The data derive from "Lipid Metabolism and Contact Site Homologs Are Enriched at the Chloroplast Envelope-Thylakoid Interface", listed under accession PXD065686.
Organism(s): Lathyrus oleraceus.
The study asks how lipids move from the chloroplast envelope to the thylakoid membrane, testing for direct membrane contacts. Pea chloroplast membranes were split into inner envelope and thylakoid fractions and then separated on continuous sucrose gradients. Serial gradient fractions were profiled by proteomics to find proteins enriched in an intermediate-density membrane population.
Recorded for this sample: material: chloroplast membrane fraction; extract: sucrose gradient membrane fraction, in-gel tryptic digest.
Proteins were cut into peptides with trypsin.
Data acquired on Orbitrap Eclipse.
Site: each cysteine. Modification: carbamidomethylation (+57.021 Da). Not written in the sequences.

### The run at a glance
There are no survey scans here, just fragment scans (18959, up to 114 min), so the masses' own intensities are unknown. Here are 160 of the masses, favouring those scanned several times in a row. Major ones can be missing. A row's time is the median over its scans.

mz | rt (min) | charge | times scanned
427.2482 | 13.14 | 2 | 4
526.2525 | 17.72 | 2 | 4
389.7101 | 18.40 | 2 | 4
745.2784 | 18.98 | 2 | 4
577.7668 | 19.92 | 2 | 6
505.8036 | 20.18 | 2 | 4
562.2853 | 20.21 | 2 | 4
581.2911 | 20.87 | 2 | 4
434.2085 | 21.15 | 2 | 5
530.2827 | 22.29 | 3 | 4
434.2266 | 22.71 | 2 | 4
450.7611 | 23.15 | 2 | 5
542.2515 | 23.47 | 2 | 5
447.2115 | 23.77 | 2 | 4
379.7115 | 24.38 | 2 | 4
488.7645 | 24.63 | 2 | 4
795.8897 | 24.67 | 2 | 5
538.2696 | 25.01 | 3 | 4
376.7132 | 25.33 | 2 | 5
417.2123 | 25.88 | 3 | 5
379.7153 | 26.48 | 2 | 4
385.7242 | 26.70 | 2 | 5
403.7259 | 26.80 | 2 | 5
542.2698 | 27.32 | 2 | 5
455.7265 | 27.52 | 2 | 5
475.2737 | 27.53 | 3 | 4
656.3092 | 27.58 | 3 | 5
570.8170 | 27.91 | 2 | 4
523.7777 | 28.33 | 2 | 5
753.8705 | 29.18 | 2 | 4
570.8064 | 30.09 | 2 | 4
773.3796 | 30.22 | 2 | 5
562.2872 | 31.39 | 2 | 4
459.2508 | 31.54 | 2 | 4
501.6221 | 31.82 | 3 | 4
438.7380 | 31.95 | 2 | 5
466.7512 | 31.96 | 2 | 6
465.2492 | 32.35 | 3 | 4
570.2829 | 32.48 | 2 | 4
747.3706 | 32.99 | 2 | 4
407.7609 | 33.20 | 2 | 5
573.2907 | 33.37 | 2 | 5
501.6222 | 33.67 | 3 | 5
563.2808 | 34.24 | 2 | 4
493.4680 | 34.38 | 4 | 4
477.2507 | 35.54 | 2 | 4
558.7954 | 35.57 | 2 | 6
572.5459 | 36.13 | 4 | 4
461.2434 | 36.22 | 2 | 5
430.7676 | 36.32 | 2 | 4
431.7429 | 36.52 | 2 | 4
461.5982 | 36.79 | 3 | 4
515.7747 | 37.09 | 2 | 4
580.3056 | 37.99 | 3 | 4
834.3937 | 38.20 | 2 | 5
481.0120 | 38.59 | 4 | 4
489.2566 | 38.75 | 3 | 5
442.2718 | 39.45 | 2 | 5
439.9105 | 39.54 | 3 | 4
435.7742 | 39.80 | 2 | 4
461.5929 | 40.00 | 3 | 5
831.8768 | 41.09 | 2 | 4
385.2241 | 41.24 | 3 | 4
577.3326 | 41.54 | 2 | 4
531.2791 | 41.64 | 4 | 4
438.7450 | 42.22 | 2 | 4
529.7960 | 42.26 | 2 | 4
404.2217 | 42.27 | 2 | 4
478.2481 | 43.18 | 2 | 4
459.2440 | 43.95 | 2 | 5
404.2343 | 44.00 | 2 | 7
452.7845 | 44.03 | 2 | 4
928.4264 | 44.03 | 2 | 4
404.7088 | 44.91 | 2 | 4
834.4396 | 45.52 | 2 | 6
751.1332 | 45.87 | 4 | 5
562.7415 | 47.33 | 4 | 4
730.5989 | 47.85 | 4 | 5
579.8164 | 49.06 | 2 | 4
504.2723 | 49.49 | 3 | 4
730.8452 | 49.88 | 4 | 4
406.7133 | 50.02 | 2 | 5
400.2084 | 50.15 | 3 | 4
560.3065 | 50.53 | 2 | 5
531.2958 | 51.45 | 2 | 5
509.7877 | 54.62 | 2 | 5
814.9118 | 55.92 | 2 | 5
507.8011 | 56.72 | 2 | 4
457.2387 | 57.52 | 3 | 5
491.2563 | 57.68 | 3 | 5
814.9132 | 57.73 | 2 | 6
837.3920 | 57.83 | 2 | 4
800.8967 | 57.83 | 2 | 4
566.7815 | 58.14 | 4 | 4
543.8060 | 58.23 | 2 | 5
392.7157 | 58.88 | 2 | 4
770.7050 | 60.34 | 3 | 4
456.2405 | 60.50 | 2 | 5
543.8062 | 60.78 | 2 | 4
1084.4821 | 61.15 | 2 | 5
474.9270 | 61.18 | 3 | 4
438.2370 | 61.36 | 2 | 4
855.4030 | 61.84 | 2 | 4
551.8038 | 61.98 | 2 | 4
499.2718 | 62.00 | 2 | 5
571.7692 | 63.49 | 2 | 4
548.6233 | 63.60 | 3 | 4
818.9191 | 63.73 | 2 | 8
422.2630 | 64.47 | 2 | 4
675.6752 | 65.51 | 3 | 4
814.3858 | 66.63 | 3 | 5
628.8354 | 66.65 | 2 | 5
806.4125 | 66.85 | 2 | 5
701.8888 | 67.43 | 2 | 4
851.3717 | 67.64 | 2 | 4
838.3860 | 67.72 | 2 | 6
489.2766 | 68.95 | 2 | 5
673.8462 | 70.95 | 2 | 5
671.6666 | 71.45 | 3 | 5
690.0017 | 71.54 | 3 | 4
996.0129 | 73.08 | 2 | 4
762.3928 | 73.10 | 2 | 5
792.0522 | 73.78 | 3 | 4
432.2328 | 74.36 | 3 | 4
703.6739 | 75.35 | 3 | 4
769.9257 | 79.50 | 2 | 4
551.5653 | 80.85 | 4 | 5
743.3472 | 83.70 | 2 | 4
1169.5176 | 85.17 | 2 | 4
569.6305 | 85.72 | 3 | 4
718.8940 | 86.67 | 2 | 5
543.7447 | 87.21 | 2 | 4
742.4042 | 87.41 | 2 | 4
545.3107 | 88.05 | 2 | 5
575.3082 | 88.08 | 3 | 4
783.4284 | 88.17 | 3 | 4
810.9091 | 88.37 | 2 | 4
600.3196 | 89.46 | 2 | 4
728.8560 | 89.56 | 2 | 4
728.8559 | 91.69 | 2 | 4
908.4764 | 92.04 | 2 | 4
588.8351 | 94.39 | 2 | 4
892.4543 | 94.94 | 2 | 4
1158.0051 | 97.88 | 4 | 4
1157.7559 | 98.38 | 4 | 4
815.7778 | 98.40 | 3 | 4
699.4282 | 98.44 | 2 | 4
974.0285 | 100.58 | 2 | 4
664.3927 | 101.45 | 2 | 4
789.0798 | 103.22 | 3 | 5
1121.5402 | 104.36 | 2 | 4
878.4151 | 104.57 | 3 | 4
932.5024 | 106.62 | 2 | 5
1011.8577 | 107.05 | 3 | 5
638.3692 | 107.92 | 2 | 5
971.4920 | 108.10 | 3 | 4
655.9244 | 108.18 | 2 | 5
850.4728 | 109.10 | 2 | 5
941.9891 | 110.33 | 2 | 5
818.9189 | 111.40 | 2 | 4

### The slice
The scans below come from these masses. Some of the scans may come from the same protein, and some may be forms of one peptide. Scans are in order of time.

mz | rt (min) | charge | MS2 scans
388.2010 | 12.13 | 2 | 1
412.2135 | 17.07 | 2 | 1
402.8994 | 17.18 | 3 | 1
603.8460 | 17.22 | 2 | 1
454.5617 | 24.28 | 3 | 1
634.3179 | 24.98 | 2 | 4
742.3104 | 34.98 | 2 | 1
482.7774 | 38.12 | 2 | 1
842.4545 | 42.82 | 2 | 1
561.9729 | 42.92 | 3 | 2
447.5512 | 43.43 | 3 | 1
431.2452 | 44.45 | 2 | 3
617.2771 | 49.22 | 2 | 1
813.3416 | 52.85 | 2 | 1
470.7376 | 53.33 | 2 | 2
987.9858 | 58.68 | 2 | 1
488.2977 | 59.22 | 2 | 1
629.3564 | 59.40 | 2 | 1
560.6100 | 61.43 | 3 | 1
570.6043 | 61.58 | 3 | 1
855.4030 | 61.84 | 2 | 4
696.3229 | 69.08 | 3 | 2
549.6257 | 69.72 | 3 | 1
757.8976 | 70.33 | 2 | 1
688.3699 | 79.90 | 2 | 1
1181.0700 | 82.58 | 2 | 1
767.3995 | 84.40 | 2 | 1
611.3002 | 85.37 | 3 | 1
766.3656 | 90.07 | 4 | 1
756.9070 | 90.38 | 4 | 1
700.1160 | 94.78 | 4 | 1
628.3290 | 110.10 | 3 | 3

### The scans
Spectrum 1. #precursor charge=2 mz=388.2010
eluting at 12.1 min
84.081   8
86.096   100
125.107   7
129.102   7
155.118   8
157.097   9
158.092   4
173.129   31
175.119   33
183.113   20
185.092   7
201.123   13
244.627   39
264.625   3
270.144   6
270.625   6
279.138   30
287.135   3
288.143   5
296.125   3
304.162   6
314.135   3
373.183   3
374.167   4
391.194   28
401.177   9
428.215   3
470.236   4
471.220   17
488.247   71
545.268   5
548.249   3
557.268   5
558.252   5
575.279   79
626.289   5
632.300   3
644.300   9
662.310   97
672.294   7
Possible identities:
  LSSPSER	0.99
Peak annotations:
86.10  immonium L/I
157.10  SP-CO internal
158.09  y1-NH3
173.13  a2
175.12  y1
183.11  b2-H2O
185.09  SP internal
201.12  b2
244.63  y4++
270.14  b3-H2O
279.14  y5-H2O++
287.14  y2-NH3
288.14  y5++
296.13  PSE-H2O internal
304.16  y2
314.14  PSE internal
373.18  y3-H2O
374.17  y3-NH3
391.19  y3
470.24  y4-H2O
471.22  y4-NH3
488.25  y4
557.27  y5-H2O
558.25  y5-NH3
575.28  y5
644.30  y6-H2O
662.31  y6

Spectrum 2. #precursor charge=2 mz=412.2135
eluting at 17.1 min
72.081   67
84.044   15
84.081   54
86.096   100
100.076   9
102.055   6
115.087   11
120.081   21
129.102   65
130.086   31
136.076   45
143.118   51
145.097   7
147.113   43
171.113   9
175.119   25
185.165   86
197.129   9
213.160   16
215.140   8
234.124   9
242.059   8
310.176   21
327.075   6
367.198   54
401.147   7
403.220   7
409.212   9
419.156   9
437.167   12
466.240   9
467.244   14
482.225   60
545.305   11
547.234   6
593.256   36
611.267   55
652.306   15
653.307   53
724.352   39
Possible identities:
  VLEN[Deamidated]GYK	0.99
Peak annotations:
72.08  immonium V
84.04  immonium E-H2O
84.08  immonium K-NH3
86.10  immonium L/I
102.06  immonium E
129.10  y1-H2O
130.09  y1-NH3
136.08  immonium Y
147.11  y1
185.17  a2
213.16  b2
310.18  y2
367.20  y3
482.23  y4
593.26  y5-H2O
611.27  y5
724.35  y6

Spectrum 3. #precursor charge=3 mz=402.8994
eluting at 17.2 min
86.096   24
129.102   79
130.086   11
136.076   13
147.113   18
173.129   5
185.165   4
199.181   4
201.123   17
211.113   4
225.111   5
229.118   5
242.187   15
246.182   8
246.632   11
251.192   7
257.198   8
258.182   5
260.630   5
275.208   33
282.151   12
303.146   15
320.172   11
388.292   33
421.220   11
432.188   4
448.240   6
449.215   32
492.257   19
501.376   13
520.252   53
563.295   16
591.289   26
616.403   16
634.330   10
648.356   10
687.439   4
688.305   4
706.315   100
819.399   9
Possible identities:
  YREAADIIKK	0.99
Peak annotations:
86.10  immonium L/I
129.10  y1-H2O
130.09  y1-NH3
136.08  immonium Y
147.11  y1
201.12  DI-CO internal
225.11  b3++
229.12  DI internal
242.19  IK internal
251.19  y4++
257.20  y2-H2O
258.18  y2-NH3
260.63  b4++
275.21  y2
303.15  b2-NH3
320.17  b2
388.29  y3
421.22  a3
432.19  b3-NH3
449.22  b3
492.26  a4
501.38  y4
520.25  b4
563.30  a5
591.29  b5
616.40  y5
687.44  y6
688.31  b6-H2O
706.32  b6
819.40  b7

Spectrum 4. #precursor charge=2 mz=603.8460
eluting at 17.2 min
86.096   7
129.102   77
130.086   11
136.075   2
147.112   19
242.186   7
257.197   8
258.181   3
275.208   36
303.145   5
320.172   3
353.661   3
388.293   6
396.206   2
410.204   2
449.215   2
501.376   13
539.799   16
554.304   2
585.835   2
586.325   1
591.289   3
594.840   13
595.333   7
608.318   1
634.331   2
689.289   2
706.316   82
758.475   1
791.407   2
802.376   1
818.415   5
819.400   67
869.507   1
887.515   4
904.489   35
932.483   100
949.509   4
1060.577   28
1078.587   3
Same neutral mass as scan 3, in a different charge state and at about the same time. The peaks in common include scan 3's b3, b5, b6, b7, y1, y2, y3 and y4.
Possible identities:
  YREAADIIKK	0.99
Peak annotations:
86.10  immonium L/I
129.10  y1-H2O
130.09  y1-NH3
136.08  immonium Y
147.11  y1
242.19  IK internal
257.20  y2-H2O
258.18  y2-NH3
275.21  y2
303.15  b2-NH3
320.17  b2
353.66  b6++
388.29  y3
410.20  b7++
449.22  b3
501.38  y4
591.29  b5
594.84  precursor-H2O++
595.33  precursor-NH3++
689.29  b6-NH3
706.32  b6
758.48  y7
791.41  a7
802.38  b7-NH3
819.40  b7
869.51  y8-H2O
887.52  y8
904.49  a8
932.48  b8
1060.58  b9

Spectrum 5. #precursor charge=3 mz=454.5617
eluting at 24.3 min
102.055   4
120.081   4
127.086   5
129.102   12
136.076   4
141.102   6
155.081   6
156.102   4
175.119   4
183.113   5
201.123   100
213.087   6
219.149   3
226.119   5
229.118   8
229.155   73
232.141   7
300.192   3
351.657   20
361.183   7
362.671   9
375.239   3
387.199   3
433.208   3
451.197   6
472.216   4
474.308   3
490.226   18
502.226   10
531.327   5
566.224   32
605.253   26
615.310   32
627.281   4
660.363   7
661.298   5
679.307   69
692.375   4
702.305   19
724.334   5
Possible identities:
  KVFVGEPDEEGR	0.99
Peak annotations:
102.06  immonium E
120.08  immonium F
175.12  y1
232.14  y2
351.66  y6++
361.18  y3
375.24  b3
433.21  FVGE internal
472.22  y4-H2O
474.31  b4
490.23  y4
531.33  b5
605.25  y5
702.31  y6

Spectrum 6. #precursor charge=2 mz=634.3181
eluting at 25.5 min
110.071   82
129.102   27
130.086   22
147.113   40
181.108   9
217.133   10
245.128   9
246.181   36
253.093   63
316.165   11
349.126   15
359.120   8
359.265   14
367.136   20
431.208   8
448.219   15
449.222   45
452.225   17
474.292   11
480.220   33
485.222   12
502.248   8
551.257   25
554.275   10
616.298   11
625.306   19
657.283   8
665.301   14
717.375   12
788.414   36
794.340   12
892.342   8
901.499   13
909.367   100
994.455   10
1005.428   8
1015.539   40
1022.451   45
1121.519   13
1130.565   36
Possible identities:
  HDNIANEDIVK	0.99
Peak annotations:
110.07  immonium H
129.10  y1-H2O
130.09  y1-NH3
147.11  y1
246.18  y2
253.09  b2
349.13  b3-H2O
359.12  NED internal
359.27  y3
367.14  b3
452.23  a4
474.29  y4
480.22  b4
551.26  b5
625.31  precursor-H2O++
665.30  b6
717.38  y6
788.41  y7
794.34  b7
892.34  b8-NH3
901.50  y8
909.37  b8
994.46  a9
1005.43  b9-NH3
1015.54  y9
1022.45  b9
1121.52  b10
1130.57  y10

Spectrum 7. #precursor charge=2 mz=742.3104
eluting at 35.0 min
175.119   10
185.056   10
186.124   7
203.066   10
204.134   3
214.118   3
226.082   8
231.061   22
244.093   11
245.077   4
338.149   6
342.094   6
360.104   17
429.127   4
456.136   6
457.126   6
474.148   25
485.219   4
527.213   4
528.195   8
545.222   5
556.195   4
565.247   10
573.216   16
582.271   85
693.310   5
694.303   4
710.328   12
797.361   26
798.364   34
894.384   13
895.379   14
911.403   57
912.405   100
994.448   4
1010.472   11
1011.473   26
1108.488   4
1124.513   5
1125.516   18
Possible identities: unidentified

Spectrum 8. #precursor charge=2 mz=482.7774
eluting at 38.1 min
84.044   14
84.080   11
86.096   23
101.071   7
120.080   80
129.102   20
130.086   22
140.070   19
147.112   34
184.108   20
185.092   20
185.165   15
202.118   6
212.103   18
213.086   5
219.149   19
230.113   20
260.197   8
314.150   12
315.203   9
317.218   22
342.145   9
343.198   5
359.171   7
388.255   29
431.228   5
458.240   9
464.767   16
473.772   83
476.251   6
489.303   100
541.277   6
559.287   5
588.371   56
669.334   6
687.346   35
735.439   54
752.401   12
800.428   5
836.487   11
Possible identities:
  QTFVTAGIK	0.99
Peak annotations:
84.04  immonium Q-NH3
84.08  immonium K-NH3
86.10  immonium L/I
101.07  a1
120.08  immonium F
129.10  y1-H2O
130.09  y1-NH3
147.11  y1
202.12  a2
212.10  b2-H2O
213.09  b2-NH3
230.11  b2
260.20  y2
317.22  y3
343.20  TAGI internal
359.17  b3-H2O
388.26  y4
458.24  b4-H2O
473.77  precursor-H2O++
476.25  b4
489.30  y5
559.29  b5-H2O
588.37  y6
687.35  b7-H2O
735.44  y7
800.43  b8-H2O
836.49  y8

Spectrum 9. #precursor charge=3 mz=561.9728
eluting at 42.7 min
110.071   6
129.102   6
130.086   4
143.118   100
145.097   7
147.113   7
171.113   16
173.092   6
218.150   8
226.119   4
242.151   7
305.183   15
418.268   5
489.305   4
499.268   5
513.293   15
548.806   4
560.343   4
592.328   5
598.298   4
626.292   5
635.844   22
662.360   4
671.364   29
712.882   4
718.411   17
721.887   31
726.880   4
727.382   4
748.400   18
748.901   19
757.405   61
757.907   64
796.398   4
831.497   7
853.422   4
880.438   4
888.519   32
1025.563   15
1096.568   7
Possible identities:
  GIATASSAHGLGTAALSAK	0.99
Peak annotations:
110.07  immonium H
129.10  y1-H2O
130.09  y1-NH3
143.12  a2
145.10  AT-CO internal
147.11  y1
171.11  b2
173.09  AT internal
218.15  y2
242.15  b3
305.18  y3
418.27  y4
489.31  y5
513.29  y11++
548.81  y12++
560.34  y6
592.33  y13++
635.84  y14++
662.36  y15-H2O++
671.36  y15++
712.88  y16-H2O++
718.41  y8
721.89  y16++
748.40  y17-H2O++
748.90  y17-H2O++ isotope
757.41  y17++
757.91  y17++ isotope
796.40  b9
831.50  y9
853.42  b10
888.52  y10

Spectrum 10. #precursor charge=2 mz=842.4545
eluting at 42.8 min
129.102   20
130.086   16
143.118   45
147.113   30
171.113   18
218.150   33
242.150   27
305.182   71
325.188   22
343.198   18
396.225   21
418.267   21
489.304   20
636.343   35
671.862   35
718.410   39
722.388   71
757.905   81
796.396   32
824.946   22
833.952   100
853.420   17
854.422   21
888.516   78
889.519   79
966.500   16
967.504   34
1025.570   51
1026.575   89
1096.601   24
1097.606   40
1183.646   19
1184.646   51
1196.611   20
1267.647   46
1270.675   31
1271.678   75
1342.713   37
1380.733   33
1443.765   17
The same neutral mass as scan 9, at another charge and at about the same time. Recurring here: scan 9's b10, y1, y2, y3, y4, y5, y8 and y10.
Possible identities:
  GIATASSAHGLGTAALSAK	0.99
Peak annotations:
129.10  y1-H2O
130.09  y1-NH3
143.12  a2
147.11  y1
171.11  b2
218.15  y2
242.15  b3
305.18  y3
325.19  b4-H2O
343.20  b4
396.23  b5-H2O
418.27  y4
489.30  y5
718.41  y8
796.40  b9
853.42  b10
888.52  y10
889.52  y10 isotope
966.50  b11
1025.57  y11
1183.65  y13
1270.68  y14

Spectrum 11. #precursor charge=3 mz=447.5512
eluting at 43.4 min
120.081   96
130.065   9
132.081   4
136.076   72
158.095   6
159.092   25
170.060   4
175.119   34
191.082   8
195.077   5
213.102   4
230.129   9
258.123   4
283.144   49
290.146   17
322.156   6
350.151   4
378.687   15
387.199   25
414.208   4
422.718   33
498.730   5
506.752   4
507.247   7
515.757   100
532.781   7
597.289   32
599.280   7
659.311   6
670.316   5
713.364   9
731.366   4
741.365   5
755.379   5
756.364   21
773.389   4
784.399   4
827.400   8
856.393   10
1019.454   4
Possible identities:
  FYWAPTREDR	0.99
Peak annotations:
120.08  immonium F
136.08  immonium Y
159.09  immonium W
175.12  y1
230.13  WA-CO internal
258.12  WA internal
283.14  a2
290.15  y2
322.16  YW-CO internal
350.15  YW internal
378.69  y6-NH3++
387.20  y6++
414.21  y7-NH3++
422.72  y7++
506.75  y8-H2O++
507.25  y8-NH3++
515.76  y8++
597.29  y9++
599.28  PTRED internal
659.31  y5-NH3
755.38  y6-H2O
756.36  y6-NH3
773.39  y6
827.40  y7-NH3

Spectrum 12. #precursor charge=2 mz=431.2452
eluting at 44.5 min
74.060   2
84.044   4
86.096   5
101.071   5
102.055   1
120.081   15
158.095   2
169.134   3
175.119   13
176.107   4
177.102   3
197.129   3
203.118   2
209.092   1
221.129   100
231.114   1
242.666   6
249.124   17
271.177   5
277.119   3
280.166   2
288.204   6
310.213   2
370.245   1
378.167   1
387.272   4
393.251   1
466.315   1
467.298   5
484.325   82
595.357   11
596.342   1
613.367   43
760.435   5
Possible identities:
  TFEPVLR	0.99
Peak annotations:
74.06  a1
84.04  immonium E-H2O
86.10  immonium L/I
102.06  immonium E
120.08  immonium F
158.10  y1-NH3
169.13  PV-CO internal
175.12  y1
197.13  PV internal
221.13  a2
231.11  b2-H2O
242.67  y4++
249.12  b2
271.18  y2-NH3
277.12  FE internal
288.20  y2
310.21  PVL internal
370.25  y3-NH3
378.17  b3
387.27  y3
466.32  y4-H2O
467.30  y4-NH3
484.33  y4
595.36  y5-H2O
596.34  y5-NH3
613.37  y5
760.44  y6

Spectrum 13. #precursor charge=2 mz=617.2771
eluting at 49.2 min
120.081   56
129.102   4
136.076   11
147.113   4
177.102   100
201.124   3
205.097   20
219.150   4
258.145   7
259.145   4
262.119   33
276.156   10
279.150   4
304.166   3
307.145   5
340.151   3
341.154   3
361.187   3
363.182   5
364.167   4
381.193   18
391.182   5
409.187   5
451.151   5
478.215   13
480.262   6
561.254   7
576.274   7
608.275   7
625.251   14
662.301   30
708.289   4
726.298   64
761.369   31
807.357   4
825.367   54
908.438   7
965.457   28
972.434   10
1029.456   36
Possible identities:
  GFGFVTM[Oxidation]SDEK	0.99
Peak annotations:
120.08  immonium F
129.10  y1-H2O
147.11  y1
177.10  a2
201.12  VT internal
205.10  b2
258.15  y2-H2O
262.12  b3
276.16  y2
304.17  GFV internal
381.19  a4
391.18  y3
409.19  b4
451.15  TM[Oxidation]SD internal
478.22  y4
561.25  y5-CH4SO
608.28  precursor-H2O++
625.25  y5
662.30  y6-CH4SO
708.29  y6-H2O
726.30  y6
761.37  y7-CH4SO
807.36  y7-H2O
825.37  y7
908.44  y8-CH4SO
965.46  y9-CH4SO
972.43  y8
1029.46  y9

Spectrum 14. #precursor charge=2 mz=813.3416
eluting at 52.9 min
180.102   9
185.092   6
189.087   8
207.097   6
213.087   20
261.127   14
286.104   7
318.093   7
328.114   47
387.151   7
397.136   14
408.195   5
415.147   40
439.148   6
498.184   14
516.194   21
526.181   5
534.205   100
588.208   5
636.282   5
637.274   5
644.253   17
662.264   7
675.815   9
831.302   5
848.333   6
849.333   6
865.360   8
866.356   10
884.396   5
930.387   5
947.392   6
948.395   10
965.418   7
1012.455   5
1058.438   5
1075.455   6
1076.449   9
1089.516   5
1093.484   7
Possible identities:
  IM[Oxidation]FNNNDVQPDDST	0.99
Peak annotations:
185.09  PD-CO internal
189.09  y2-H2O
207.10  y2
213.09  PD internal
261.13  b2
318.09  DDS internal
328.11  PDD internal
408.20  b3
415.15  PDDS internal
516.19  y5-H2O
534.21  y5
636.28  b5
644.25  y6-H2O
662.26  y6
848.33  b7-NH3
849.33  b7-NH3 isotope
865.36  b7
947.39  b8-NH3
1075.46  b9-NH3

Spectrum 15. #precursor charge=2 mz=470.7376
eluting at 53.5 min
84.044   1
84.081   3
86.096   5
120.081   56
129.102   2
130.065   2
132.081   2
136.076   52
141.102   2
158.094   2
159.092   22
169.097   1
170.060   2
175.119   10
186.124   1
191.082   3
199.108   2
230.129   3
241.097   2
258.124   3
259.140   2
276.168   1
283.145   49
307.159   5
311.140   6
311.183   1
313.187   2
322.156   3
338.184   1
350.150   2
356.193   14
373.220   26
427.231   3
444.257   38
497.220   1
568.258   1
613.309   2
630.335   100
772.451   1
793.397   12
Possible identities:
  FYWAPTR	0.99
Peak annotations:
120.08  immonium F
136.08  immonium Y
141.10  AP-CO internal
158.09  y1-NH3
159.09  immonium W
169.10  AP internal
175.12  y1
199.11  PT internal
230.13  WA-CO internal
258.12  WA internal
259.14  y2-NH3
276.17  y2
283.15  a2
307.16  y5-NH3++
311.14  b2
322.16  YW-CO internal
350.15  YW internal
356.19  y3-NH3
373.22  y3
427.23  y4-NH3
444.26  y4
497.22  b3
568.26  b4
613.31  y5-NH3
630.34  y5
793.40  y6

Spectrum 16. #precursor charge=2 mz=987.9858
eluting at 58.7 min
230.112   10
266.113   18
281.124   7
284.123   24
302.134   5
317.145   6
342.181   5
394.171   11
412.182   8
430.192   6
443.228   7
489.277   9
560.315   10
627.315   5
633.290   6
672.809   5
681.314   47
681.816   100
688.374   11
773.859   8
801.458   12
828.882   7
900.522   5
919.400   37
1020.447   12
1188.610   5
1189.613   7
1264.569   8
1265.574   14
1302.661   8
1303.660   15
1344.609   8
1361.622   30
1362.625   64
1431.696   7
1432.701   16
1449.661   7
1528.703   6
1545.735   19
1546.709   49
Possible identities:
  GGQSTLENCQVLQATVNR	0.90
Peak annotations:
489.28  y4
560.32  y5
688.37  y6
801.46  y7
900.52  y8
1188.61  y10
1189.61  y10 isotope
1302.66  y11
1431.70  y12

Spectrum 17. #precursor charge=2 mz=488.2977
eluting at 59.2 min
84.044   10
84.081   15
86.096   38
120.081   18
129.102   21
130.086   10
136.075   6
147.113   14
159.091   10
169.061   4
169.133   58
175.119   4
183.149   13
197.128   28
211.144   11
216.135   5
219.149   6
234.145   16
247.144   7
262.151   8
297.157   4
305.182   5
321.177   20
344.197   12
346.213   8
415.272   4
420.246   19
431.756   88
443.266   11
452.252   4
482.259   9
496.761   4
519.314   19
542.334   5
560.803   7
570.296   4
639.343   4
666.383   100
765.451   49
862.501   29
Possible identities:
  IPVFVVSSK	0.99
Peak annotations:
84.08  immonium K-NH3
86.10  immonium L/I
120.08  immonium F
129.10  y1-H2O
130.09  y1-NH3
147.11  y1
169.13  PV-CO internal
183.15  a2
197.13  PV internal
211.14  b2
216.14  y2-H2O
219.15  VF-CO internal
234.15  y2
247.14  VF internal
321.18  y3
344.20  PVF internal
346.21  VFV internal
420.25  y4
431.76  y8++
443.27  PVFV internal
519.31  y5
542.33  PVFVV internal
666.38  y6
765.45  y7
862.50  y8

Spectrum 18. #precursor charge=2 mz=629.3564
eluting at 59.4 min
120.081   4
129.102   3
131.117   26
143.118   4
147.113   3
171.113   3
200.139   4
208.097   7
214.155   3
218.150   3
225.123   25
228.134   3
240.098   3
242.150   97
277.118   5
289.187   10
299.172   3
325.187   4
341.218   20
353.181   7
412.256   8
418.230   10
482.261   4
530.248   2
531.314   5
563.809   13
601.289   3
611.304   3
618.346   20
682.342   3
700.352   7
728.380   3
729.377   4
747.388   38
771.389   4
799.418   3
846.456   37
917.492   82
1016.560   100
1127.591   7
Possible identities:
  LQVAVESLEAAK	0.99
Peak annotations:
129.10  y1-H2O
143.12  VA-CO internal
147.11  y1
171.11  VA internal
200.14  y2-H2O
214.16  a2
218.15  y2
225.12  b2-NH3
228.13  QV internal
242.15  b2
289.19  y3
299.17  QVA internal
341.22  b3
412.26  b4
418.23  y4
531.31  y5
563.81  y11-H2O++
618.35  y6
729.38  y7-H2O
747.39  y7
846.46  y8
917.49  y9
1016.56  y10
1127.59  y11-NH3

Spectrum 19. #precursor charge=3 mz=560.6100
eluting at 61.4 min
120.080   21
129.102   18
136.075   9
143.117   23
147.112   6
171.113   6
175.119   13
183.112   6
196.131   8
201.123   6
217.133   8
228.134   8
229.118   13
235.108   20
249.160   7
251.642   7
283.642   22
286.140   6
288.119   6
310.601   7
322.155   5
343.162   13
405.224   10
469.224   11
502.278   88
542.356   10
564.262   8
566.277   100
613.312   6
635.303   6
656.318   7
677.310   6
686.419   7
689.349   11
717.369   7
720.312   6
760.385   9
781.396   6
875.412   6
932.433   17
Possible identities:
  YLSEAALGDANEDAIK	0.90
Peak annotations:
129.10  y1-H2O
136.08  immonium Y
147.11  y1
249.16  a2
564.26  b5
635.30  b6
689.35  y6
760.39  y7
875.41  y8
932.43  y9

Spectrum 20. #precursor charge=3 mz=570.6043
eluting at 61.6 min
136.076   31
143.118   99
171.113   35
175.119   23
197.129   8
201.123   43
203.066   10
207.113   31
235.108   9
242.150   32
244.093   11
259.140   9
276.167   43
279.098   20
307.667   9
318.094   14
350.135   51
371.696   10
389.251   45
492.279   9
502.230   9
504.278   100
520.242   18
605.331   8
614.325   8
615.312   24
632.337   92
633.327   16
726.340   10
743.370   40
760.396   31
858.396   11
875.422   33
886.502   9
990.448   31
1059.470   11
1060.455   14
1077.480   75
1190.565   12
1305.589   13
Possible identities:
  GLAYDISDDQQDITR	0.99
Peak annotations:
136.08  immonium Y
143.12  a2
171.11  b2
175.12  y1
201.12  IS internal
203.07  SD internal
207.11  AY-CO internal
235.11  AY internal
242.15  b3
244.09  DQ internal
259.14  y2-NH3
276.17  y2
279.10  YD internal
307.67  y5-H2O++
318.09  SDD internal
350.14  AYD internal
371.70  y6-H2O++
389.25  y3
502.23  b5-H2O
504.28  y4
520.24  b5
605.33  a6
614.33  y5-H2O
615.31  b6-H2O
632.34  y5
633.33  b6
743.37  y6-NH3
760.40  y6
858.40  y7-NH3
875.42  y7
990.45  y8
1059.47  y9-H2O
1060.46  b10-H2O
1077.48  y9
1190.57  y10
1305.59  y11

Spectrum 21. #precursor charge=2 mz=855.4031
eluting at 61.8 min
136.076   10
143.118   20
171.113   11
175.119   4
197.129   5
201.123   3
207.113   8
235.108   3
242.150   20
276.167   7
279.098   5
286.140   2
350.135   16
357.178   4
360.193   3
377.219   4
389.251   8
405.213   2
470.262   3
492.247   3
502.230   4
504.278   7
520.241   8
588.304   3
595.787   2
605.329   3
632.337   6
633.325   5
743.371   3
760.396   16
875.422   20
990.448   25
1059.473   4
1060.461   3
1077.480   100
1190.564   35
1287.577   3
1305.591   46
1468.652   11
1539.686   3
Same neutral mass as scan 20, in a different charge state and at about the same time. Shared peaks include that scan's y4, y5, y6, y7, y8, y9, y10 and y11.
Possible identities:
  GLAYDISDDQQDITR	0.99
Peak annotations:
136.08  immonium Y
143.12  a2
171.11  b2
175.12  y1
201.12  IS internal
207.11  AY-CO internal
235.11  AY internal
242.15  b3
276.17  y2
279.10  YD internal
350.14  AYD internal
357.18  QDI internal
377.22  a4
389.25  y3
405.21  b4
492.25  a5
502.23  b5-H2O
504.28  y4
520.24  b5
595.79  y10++
605.33  a6
632.34  y5
633.33  b6
743.37  y6-NH3
760.40  y6
875.42  y7
990.45  y8
1059.47  y9-H2O
1060.46  b10-H2O
1077.48  y9
1190.56  y10
1287.58  y11-H2O
1305.59  y11
1468.65  y12
1539.69  y13

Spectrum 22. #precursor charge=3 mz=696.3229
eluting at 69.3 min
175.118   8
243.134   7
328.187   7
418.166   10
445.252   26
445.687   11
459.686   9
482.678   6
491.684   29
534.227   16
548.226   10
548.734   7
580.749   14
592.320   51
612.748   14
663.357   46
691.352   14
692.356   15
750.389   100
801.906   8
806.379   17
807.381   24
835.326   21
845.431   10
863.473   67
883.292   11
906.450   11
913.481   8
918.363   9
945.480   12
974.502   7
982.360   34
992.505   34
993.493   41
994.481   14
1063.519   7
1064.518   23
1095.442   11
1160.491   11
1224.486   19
Possible identities:
  VSDRDM[Oxidation]DM[Oxidation]LELSAFGNVR	0.99
Peak annotations:
175.12  y1
243.13  LE internal
418.17  b7++
445.25  y4
482.68  b8-H2O++
491.68  b8++
548.23  b9++
592.32  y5
612.75  b10++
663.36  y6
750.39  y7
835.33  b7
863.47  y8
918.36  b8-CH4SO
974.50  y9-H2O
982.36  b8
1095.44  b9
1160.49  b10-CH4SO
1224.49  b10

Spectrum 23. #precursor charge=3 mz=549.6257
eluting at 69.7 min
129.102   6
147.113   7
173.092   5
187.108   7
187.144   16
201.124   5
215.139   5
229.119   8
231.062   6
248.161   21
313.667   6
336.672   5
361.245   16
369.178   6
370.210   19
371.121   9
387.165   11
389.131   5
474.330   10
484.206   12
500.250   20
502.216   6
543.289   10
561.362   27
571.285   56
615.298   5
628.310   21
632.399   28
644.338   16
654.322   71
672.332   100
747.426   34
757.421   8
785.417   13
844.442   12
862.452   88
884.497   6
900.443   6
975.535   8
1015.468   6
Possible identities:
  DRDLATIDDASLLTK	0.99
Peak annotations:
129.10  y1-H2O
147.11  y1
173.09  AT internal
187.14  TI-CO internal
201.12  SL internal
215.14  TI internal
229.12  DL internal
231.06  DD internal
248.16  y2
336.67  b6++
361.25  y3
387.17  b3
389.13  DDAS internal
474.33  y4
500.25  b4
543.29  a5
561.36  y5
571.29  b5
632.40  y6
644.34  a6
654.32  b6-H2O
672.33  b6
747.43  y7
757.42  y14-H2O++
785.42  b7
844.44  y8-H2O
862.45  y8
900.44  b8
975.54  y9
1015.47  b9

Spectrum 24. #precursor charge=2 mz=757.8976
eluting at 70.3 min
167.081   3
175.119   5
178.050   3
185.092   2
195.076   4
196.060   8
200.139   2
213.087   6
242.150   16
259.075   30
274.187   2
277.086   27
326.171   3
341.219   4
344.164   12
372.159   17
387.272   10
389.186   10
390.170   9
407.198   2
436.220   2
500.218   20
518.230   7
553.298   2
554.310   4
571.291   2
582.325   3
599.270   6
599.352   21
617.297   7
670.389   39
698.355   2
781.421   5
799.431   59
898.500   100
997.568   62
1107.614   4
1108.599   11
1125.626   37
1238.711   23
Possible identities:
  EM[Oxidation]IQVVEAPDIVR	0.99
Peak annotations:
175.12  y1
213.09  b2-CH4SO
242.15  IQ internal
259.08  b2-H2O
274.19  y2
277.09  b2
326.17  b3-CH4SO
341.22  IQV internal
372.16  b3-H2O
387.27  y3
389.19  M[Oxidation]IQ internal
390.17  b3
500.22  b4-H2O
518.23  b4
553.30  b5-CH4SO
554.31  y10-H2O++
582.33  y5-NH3
599.35  y5
617.30  b5
670.39  y6
698.36  b6-H2O
781.42  y7-H2O
799.43  y7
898.50  y8
997.57  y9
1107.61  y10-H2O
1108.60  y10-NH3
1125.63  y10
1238.71  y11

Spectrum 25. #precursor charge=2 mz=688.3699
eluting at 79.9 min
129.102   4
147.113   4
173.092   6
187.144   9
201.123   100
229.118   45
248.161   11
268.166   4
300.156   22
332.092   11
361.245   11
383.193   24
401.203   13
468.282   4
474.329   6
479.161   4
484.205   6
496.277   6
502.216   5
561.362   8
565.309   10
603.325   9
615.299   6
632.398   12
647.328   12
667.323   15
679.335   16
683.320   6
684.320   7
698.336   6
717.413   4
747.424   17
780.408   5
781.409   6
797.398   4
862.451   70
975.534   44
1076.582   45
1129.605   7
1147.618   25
Against scan 23, this peptide measures about 271.13 Da lighter. Shared peaks include scan 23's y2, y3, y4, y5, y6, y7, y8 and y9. Shifted by that mass: that scan's b4 to 229.12 (b2 here), b5 to 300.16 (b3 here), b6 to 401.20 (b4 here).
Possible identities:
  DLATIDDASLLTK	0.99
Peak annotations:
129.10  y1-H2O
147.11  y1
173.09  AT internal
201.12  a2
229.12  b2
248.16  y2
300.16  b3
361.25  y3
383.19  b4-H2O
401.20  b4
474.33  y4
496.28  b5-H2O
561.36  y5
565.31  y11-H2O++
632.40  y6
747.42  y7
862.45  y8
975.53  y9
1076.58  y10
1129.61  y11-H2O
1147.62  y11

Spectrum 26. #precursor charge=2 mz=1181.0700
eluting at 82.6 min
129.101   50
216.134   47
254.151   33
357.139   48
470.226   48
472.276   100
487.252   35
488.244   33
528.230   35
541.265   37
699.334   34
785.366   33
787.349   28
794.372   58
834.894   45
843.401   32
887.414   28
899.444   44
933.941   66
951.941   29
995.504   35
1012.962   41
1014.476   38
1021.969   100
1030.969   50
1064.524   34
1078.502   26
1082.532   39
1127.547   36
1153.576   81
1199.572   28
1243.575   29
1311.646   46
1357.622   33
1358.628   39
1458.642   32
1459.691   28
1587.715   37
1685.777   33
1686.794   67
Possible identities:
  SKSPSPDSLDLDDTQVSEGTLAV	0.90
Peak annotations:
216.13  b2
470.23  b5-NH3
487.25  b5
528.23  PDSLD internal
699.33  b7
834.89  b16-NH3++
843.40  b16++
899.44  b9
1014.48  b10
1021.97  b20-NH3++
1078.50  b21-NH3++
1127.55  b11
1357.62  b13
1358.63  b13 isotope
1458.64  b14
1685.78  b16

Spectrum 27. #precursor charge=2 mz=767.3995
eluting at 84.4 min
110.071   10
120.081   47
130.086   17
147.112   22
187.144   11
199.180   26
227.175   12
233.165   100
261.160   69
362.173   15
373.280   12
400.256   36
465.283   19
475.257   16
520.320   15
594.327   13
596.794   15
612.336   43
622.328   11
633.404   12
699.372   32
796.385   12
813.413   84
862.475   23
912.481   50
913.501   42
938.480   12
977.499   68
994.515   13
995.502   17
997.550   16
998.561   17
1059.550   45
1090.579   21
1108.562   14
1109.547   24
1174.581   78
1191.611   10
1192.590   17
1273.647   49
Possible identities:
  FLVDFVNSPDGPVK	0.99
Peak annotations:
120.08  immonium F
130.09  y1-NH3
147.11  y1
233.17  a2
261.16  b2
362.17  VDF internal
400.26  y4
475.26  b4
594.33  y6-H2O
612.34  y6
622.33  b5
699.37  y7
796.39  y8-NH3
813.41  y8
912.48  y9
1059.55  y10
1174.58  y11
1273.65  y12
Another precursor seems to contribute: IITHPNFNGNTLDNDIM[Oxidation]LIK/3 at m/z 767.06, with b2 227.18, y3 373.28, b4 465.28, y4 520.32, y5 633.40, y7 862.48, y8 977.50, b9 994.52, y9 1090.58, b10 1108.56

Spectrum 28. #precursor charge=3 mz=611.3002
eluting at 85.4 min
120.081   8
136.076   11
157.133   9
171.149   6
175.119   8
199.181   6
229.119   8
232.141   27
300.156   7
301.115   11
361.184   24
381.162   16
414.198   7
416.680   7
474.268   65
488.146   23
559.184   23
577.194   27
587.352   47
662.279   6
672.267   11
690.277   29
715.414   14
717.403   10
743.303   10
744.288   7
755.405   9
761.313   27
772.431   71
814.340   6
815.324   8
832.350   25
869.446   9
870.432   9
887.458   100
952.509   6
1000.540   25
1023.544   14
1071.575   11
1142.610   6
Possible identities:
  EM[Oxidation]NDAIAALDGQILEGR	0.99
Peak annotations:
175.12  y1
229.12  LD internal
232.14  y2
300.16  DAI internal
301.12  NDA internal
361.18  y3
414.20  NDAI internal
474.27  y4
488.15  b4-H2O
559.18  b5-H2O
577.19  b5
587.35  y5
662.28  a6
672.27  b6-H2O
690.28  b6
715.41  y6
743.30  b7-H2O
744.29  b7-NH3
755.41  y7-NH3
761.31  b7
772.43  y7
814.34  b8-H2O
815.32  b8-NH3
832.35  b8
869.45  y8-H2O
870.43  y8-NH3
887.46  y8
1000.54  y9
1071.58  y10
1142.61  y11

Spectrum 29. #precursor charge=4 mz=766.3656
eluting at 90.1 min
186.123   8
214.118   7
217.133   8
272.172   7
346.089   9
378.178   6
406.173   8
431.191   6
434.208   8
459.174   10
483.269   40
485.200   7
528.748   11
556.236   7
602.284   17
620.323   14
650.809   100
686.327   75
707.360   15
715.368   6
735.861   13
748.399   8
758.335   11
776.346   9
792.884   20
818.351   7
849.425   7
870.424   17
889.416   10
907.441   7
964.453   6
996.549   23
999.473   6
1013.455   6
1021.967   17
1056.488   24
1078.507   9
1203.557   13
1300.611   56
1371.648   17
Possible identities:
  SSSTSAATTLLDDDLNVAPFGEYSHPNPR	0.99
Peak annotations:
186.12  NV-CO internal
214.12  NV internal
272.17  y2
346.09  DDD internal
431.19  PFGE internal
434.21  y11+++
459.17  LDDD internal
483.27  y4
528.75  y9++
602.28  y10++
620.32  y5
650.81  y11++
686.33  y12++
707.36  y6
735.86  y13++
776.35  b9-H2O
792.88  y14++
849.43  y15++
870.42  y7
907.44  b10
964.45  y17++
999.47  y8
1013.46  y18-NH3++
1021.97  y18++
1056.49  y9
1078.51  y19++
1203.56  y10
1300.61  y11
1371.65  y12

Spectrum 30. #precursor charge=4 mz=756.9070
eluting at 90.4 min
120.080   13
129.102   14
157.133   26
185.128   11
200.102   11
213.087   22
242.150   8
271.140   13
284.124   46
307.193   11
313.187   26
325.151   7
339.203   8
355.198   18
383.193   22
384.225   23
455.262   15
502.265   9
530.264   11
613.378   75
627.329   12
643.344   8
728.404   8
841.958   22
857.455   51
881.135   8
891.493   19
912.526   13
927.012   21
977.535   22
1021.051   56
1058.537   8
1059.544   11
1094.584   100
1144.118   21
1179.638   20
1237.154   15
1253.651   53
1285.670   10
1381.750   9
Possible identities:
  ALQAAPDAVFSTAVTSLKPEDALDPNRVK	0.99
Peak annotations:
120.08  immonium F
129.10  y1-H2O
157.13  a2
185.13  b2
200.10  QA internal
213.09  PD internal
242.15  LQ internal
271.14  QAA internal
284.12  APD internal
307.19  y5++
313.19  b3
355.20  KPE internal
383.19  PDAV internal
384.23  b4
455.26  b5
530.26  PDAVF internal
613.38  y5
627.33  y11++
728.40  y6
841.96  y15++
857.46  y24+++
881.14  y25+++
891.49  y16++
912.53  y8
927.01  y17++
977.54  y18++
1021.05  y19++
1094.58  y20++
1144.12  y21++
1179.64  y22++
1237.15  y23++
1253.65  y11
1285.67  y24++
1381.75  y12

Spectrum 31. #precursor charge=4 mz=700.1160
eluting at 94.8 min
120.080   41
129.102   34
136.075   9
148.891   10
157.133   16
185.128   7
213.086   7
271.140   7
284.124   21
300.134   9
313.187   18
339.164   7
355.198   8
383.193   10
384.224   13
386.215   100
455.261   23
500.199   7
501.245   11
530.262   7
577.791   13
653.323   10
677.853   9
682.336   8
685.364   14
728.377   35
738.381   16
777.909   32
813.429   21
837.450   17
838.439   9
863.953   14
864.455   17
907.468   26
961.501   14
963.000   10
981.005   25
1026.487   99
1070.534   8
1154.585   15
Relative to scan 30, the neutral mass is about 227.16 Da lighter. The peaks in common include that scan's b2, b3, b4 and b5. Shifted by that mass: scan 30's y5 to 386.22 (y3 here), y6 to 501.25 (y4 here), y8 to 685.36 (y6 here), y11 to 1026.49 (y9 here), y12 to 1154.59 (y10 here).
Possible identities:
  ALQAAPDAVFSTAVTSLKPEDALDPNR	0.99
Peak annotations:
120.08  immonium F
157.13  a2
185.13  b2
213.09  PD internal
271.14  QAA internal
284.12  APD internal
313.19  b3
355.20  KPE internal
383.19  PDAV internal
384.22  b4
386.22  y3
455.26  b5
501.25  y4
530.26  PDAVF internal
577.79  y10++
677.85  y12++
685.36  y6
728.38  y13++
738.38  b8
777.91  y14++
813.43  y15++
837.45  b9
863.95  y16++
864.46  y16++ isotope
907.47  y17++
981.01  y18++
1026.49  y9
1154.59  y10

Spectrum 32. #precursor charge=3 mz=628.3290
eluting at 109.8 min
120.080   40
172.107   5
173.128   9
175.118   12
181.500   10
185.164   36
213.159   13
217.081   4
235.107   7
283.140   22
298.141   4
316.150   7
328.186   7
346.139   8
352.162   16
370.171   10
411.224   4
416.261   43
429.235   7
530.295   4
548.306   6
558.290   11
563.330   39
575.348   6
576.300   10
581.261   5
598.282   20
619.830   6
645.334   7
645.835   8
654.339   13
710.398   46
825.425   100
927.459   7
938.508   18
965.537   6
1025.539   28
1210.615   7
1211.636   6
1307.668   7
Possible identities:
  LVDTFPGQSIDFFGALR	0.50
  IVDTFPGQSIDFFGALR	0.50
These differ only by I and L, which have the same mass.
Peak annotations (top candidate):
120.08  immonium F
175.12  y1
185.16  a2
213.16  b2
217.08  DT internal
283.14  PGQ internal
298.14  VDT-H2O internal
316.15  VDT internal
328.19  b3
370.17  PGQS internal
411.22  b4-H2O
416.26  y4
429.24  b4
548.31  a5
558.29  b5-H2O
563.33  y5
576.30  b5
598.28  PGQSID internal
645.33  y12-H2O++
645.84  y12-H2O++ isotope
654.34  y12++
710.40  y6
825.43  y7
927.46  b9-H2O
938.51  y8
1025.54  y9
1210.62  y11
1307.67  y12

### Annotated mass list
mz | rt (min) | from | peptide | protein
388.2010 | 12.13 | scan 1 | LSSPSER | HNH nuclease domain-containing protein (A0A9D5ALM9)
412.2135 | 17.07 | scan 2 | VLEN[Deamidated]GYK | 3-deoxy-manno-octulosonate cytidylyltransferase (A0A9D5AMJ8)
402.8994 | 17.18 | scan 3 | YREAADIIKK | Ribulose bisphosphate carboxylase/oxygenase activase, chloroplastic (A0A9D5AH20)
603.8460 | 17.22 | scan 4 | YREAADIIKK | Ribulose bisphosphate carboxylase/oxygenase activase, chloroplastic (A0A9D5AH20)
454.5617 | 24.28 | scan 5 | KVFVGEPDEEGR | Inactive ATP-dependent zinc metalloprotease FTSHI 3 (A0A9D5BFE7)
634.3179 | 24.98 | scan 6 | HDNIANEDIVK | Ribulose bisphosphate carboxylase/oxygenase activase, chloroplastic (A0A9D5AH20)
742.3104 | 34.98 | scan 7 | unlabelled | -
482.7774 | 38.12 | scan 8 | QTFVTAGIK | Plastidal glycolate/glycerate translocator 1 (A0A9D4XEV5)
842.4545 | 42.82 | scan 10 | GIATASSAHGLGTAALSAK | Plastidal glycolate/glycerate translocator 1 (A0A9D4XEV5)
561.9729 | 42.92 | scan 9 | GIATASSAHGLGTAALSAK | Plastidal glycolate/glycerate translocator 1 (A0A9D4XEV5)
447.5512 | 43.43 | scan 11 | FYWAPTREDR | Ribulose bisphosphate carboxylase/oxygenase activase, chloroplastic (A0A9D5AH20)
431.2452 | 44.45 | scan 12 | TFEPVLR | RRM domain-containing protein (A0A9D4WST4)
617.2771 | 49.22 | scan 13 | GFGFVTM[Oxidation]SDEK | RRM domain-containing protein (A0A9D4WST4)
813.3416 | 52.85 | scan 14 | IM[Oxidation]FNNNDVQPDDST | NAD(P)H-quinone oxidoreductase subunit M, chloroplastic (A0A9D5AC36)
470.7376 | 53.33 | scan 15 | FYWAPTR | Ribulose bisphosphate carboxylase/oxygenase activase, chloroplastic (A0A9D5AH20)
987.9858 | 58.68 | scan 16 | GGQSTLENCQVLQATVNR | HNH nuclease domain-containing protein (A0A9D5ALM9)
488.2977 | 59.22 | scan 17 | IPVFVVSSK | AB hydrolase-1 domain-containing protein (A0A9D4X8V8)
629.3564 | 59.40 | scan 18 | LQVAVESLEAAK | K(+) efflux antiporter 2 (A0A9D4XWH9)
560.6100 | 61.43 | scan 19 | YLSEAALGDANEDAIK | Ribulose bisphosphate carboxylase/oxygenase activase, chloroplastic (A0A9D5AH20)
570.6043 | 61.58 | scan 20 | GLAYDISDDQQDITR | Ribulose bisphosphate carboxylase/oxygenase activase, chloroplastic (A0A9D5AH20)
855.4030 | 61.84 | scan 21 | GLAYDISDDQQDITR | Ribulose bisphosphate carboxylase/oxygenase activase, chloroplastic (A0A9D5AH20)
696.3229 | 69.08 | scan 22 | VSDRDM[Oxidation]DM[Oxidation]LELSAFGNVR | HNH nuclease domain-containing protein (A0A9D5ALM9)
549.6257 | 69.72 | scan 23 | DRDLATIDDASLLTK | K(+) efflux antiporter 2 (A0A9D4XWH9)
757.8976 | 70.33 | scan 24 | EM[Oxidation]IQVVEAPDIVR | Plastid-lipid-associated protein 8 (A0A9D4W436)
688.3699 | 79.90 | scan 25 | DLATIDDASLLTK | K(+) efflux antiporter 2 (A0A9D4XWH9)
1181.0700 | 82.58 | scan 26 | SKSPSPDSLDLDDTQVSEGTLAV | K(+) efflux antiporter 2 (A0A9D4XWH9)
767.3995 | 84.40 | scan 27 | FLVDFVNSPDGPVK | AB hydrolase-1 domain-containing protein (A0A9D4X8V8)
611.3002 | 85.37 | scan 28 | EM[Oxidation]NDAIAALDGQILEGR | RRM domain-containing protein (A0A9D4WST4)
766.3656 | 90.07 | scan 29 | SSSTSAATTLLDDDLNVAPFGEYSHPNPR | HNH nuclease domain-containing protein (A0A9D5ALM9)
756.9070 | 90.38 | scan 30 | ALQAAPDAVFSTAVTSLKPEDALDPNRVK | 3-deoxy-manno-octulosonate cytidylyltransferase (A0A9D5AMJ8)
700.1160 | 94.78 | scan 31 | ALQAAPDAVFSTAVTSLKPEDALDPNR | 3-deoxy-manno-octulosonate cytidylyltransferase (A0A9D5AMJ8)
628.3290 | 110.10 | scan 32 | LVDTFPGQSIDFFGALR (I or L uncertain) | Ribulose bisphosphate carboxylase/oxygenase activase, chloroplastic (A0A9D5AH20)

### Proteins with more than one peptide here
- Scans 1, 16, 22 and 29: 4 peptides of HNH nuclease domain-containing protein (KIW84_041654, A0A9D5ALM9). These scans cover residues 39-74, 132-149 and 171-188 of its 199 residues.
- Scans 2, 30 and 31: 3 peptides of 3-deoxy-manno-octulosonate cytidylyltransferase (KIW84_056404, A0A9D5AMJ8). These scans cover residues 169-197 and 264-270 of its 302 residues.
- Scans 3, 4, 6, 11, 15, 19, 20, 21 and 32: 7 peptides of Ribulose bisphosphate carboxylase/oxygenase activase, chloroplastic (KIW84_053606, A0A9D5AH20). These scans cover residues 165-179, 302-311, 395-404, 414-441 and 508-523 of its 527 residues.
- Scans 8, 9 and 10: 2 peptides of Plastidal glycolate/glycerate translocator 1 (KIW84_043311, A0A9D4XEV5). These scans cover residues 110-118 and 452-470 of its 507 residues.
- Scans 12, 13 and 28: 3 peptides of RRM domain-containing protein (KIW84_053485, A0A9D4WST4). These scans cover residues 231-237 and 278-305 of its 321 residues.
- Scans 17 and 27: 2 peptides of AB hydrolase-1 domain-containing protein (KIW84_041668, A0A9D4X8V8). These scans cover residues 146-159 and 307-315 of its 370 residues.
- Scans 18, 23, 25 and 26: 4 peptides of K(+) efflux antiporter 2 (KIW84_033671, A0A9D4XWH9). These scans cover residues 247-258, 409-423 and 1177-1199 of its 1199 residues.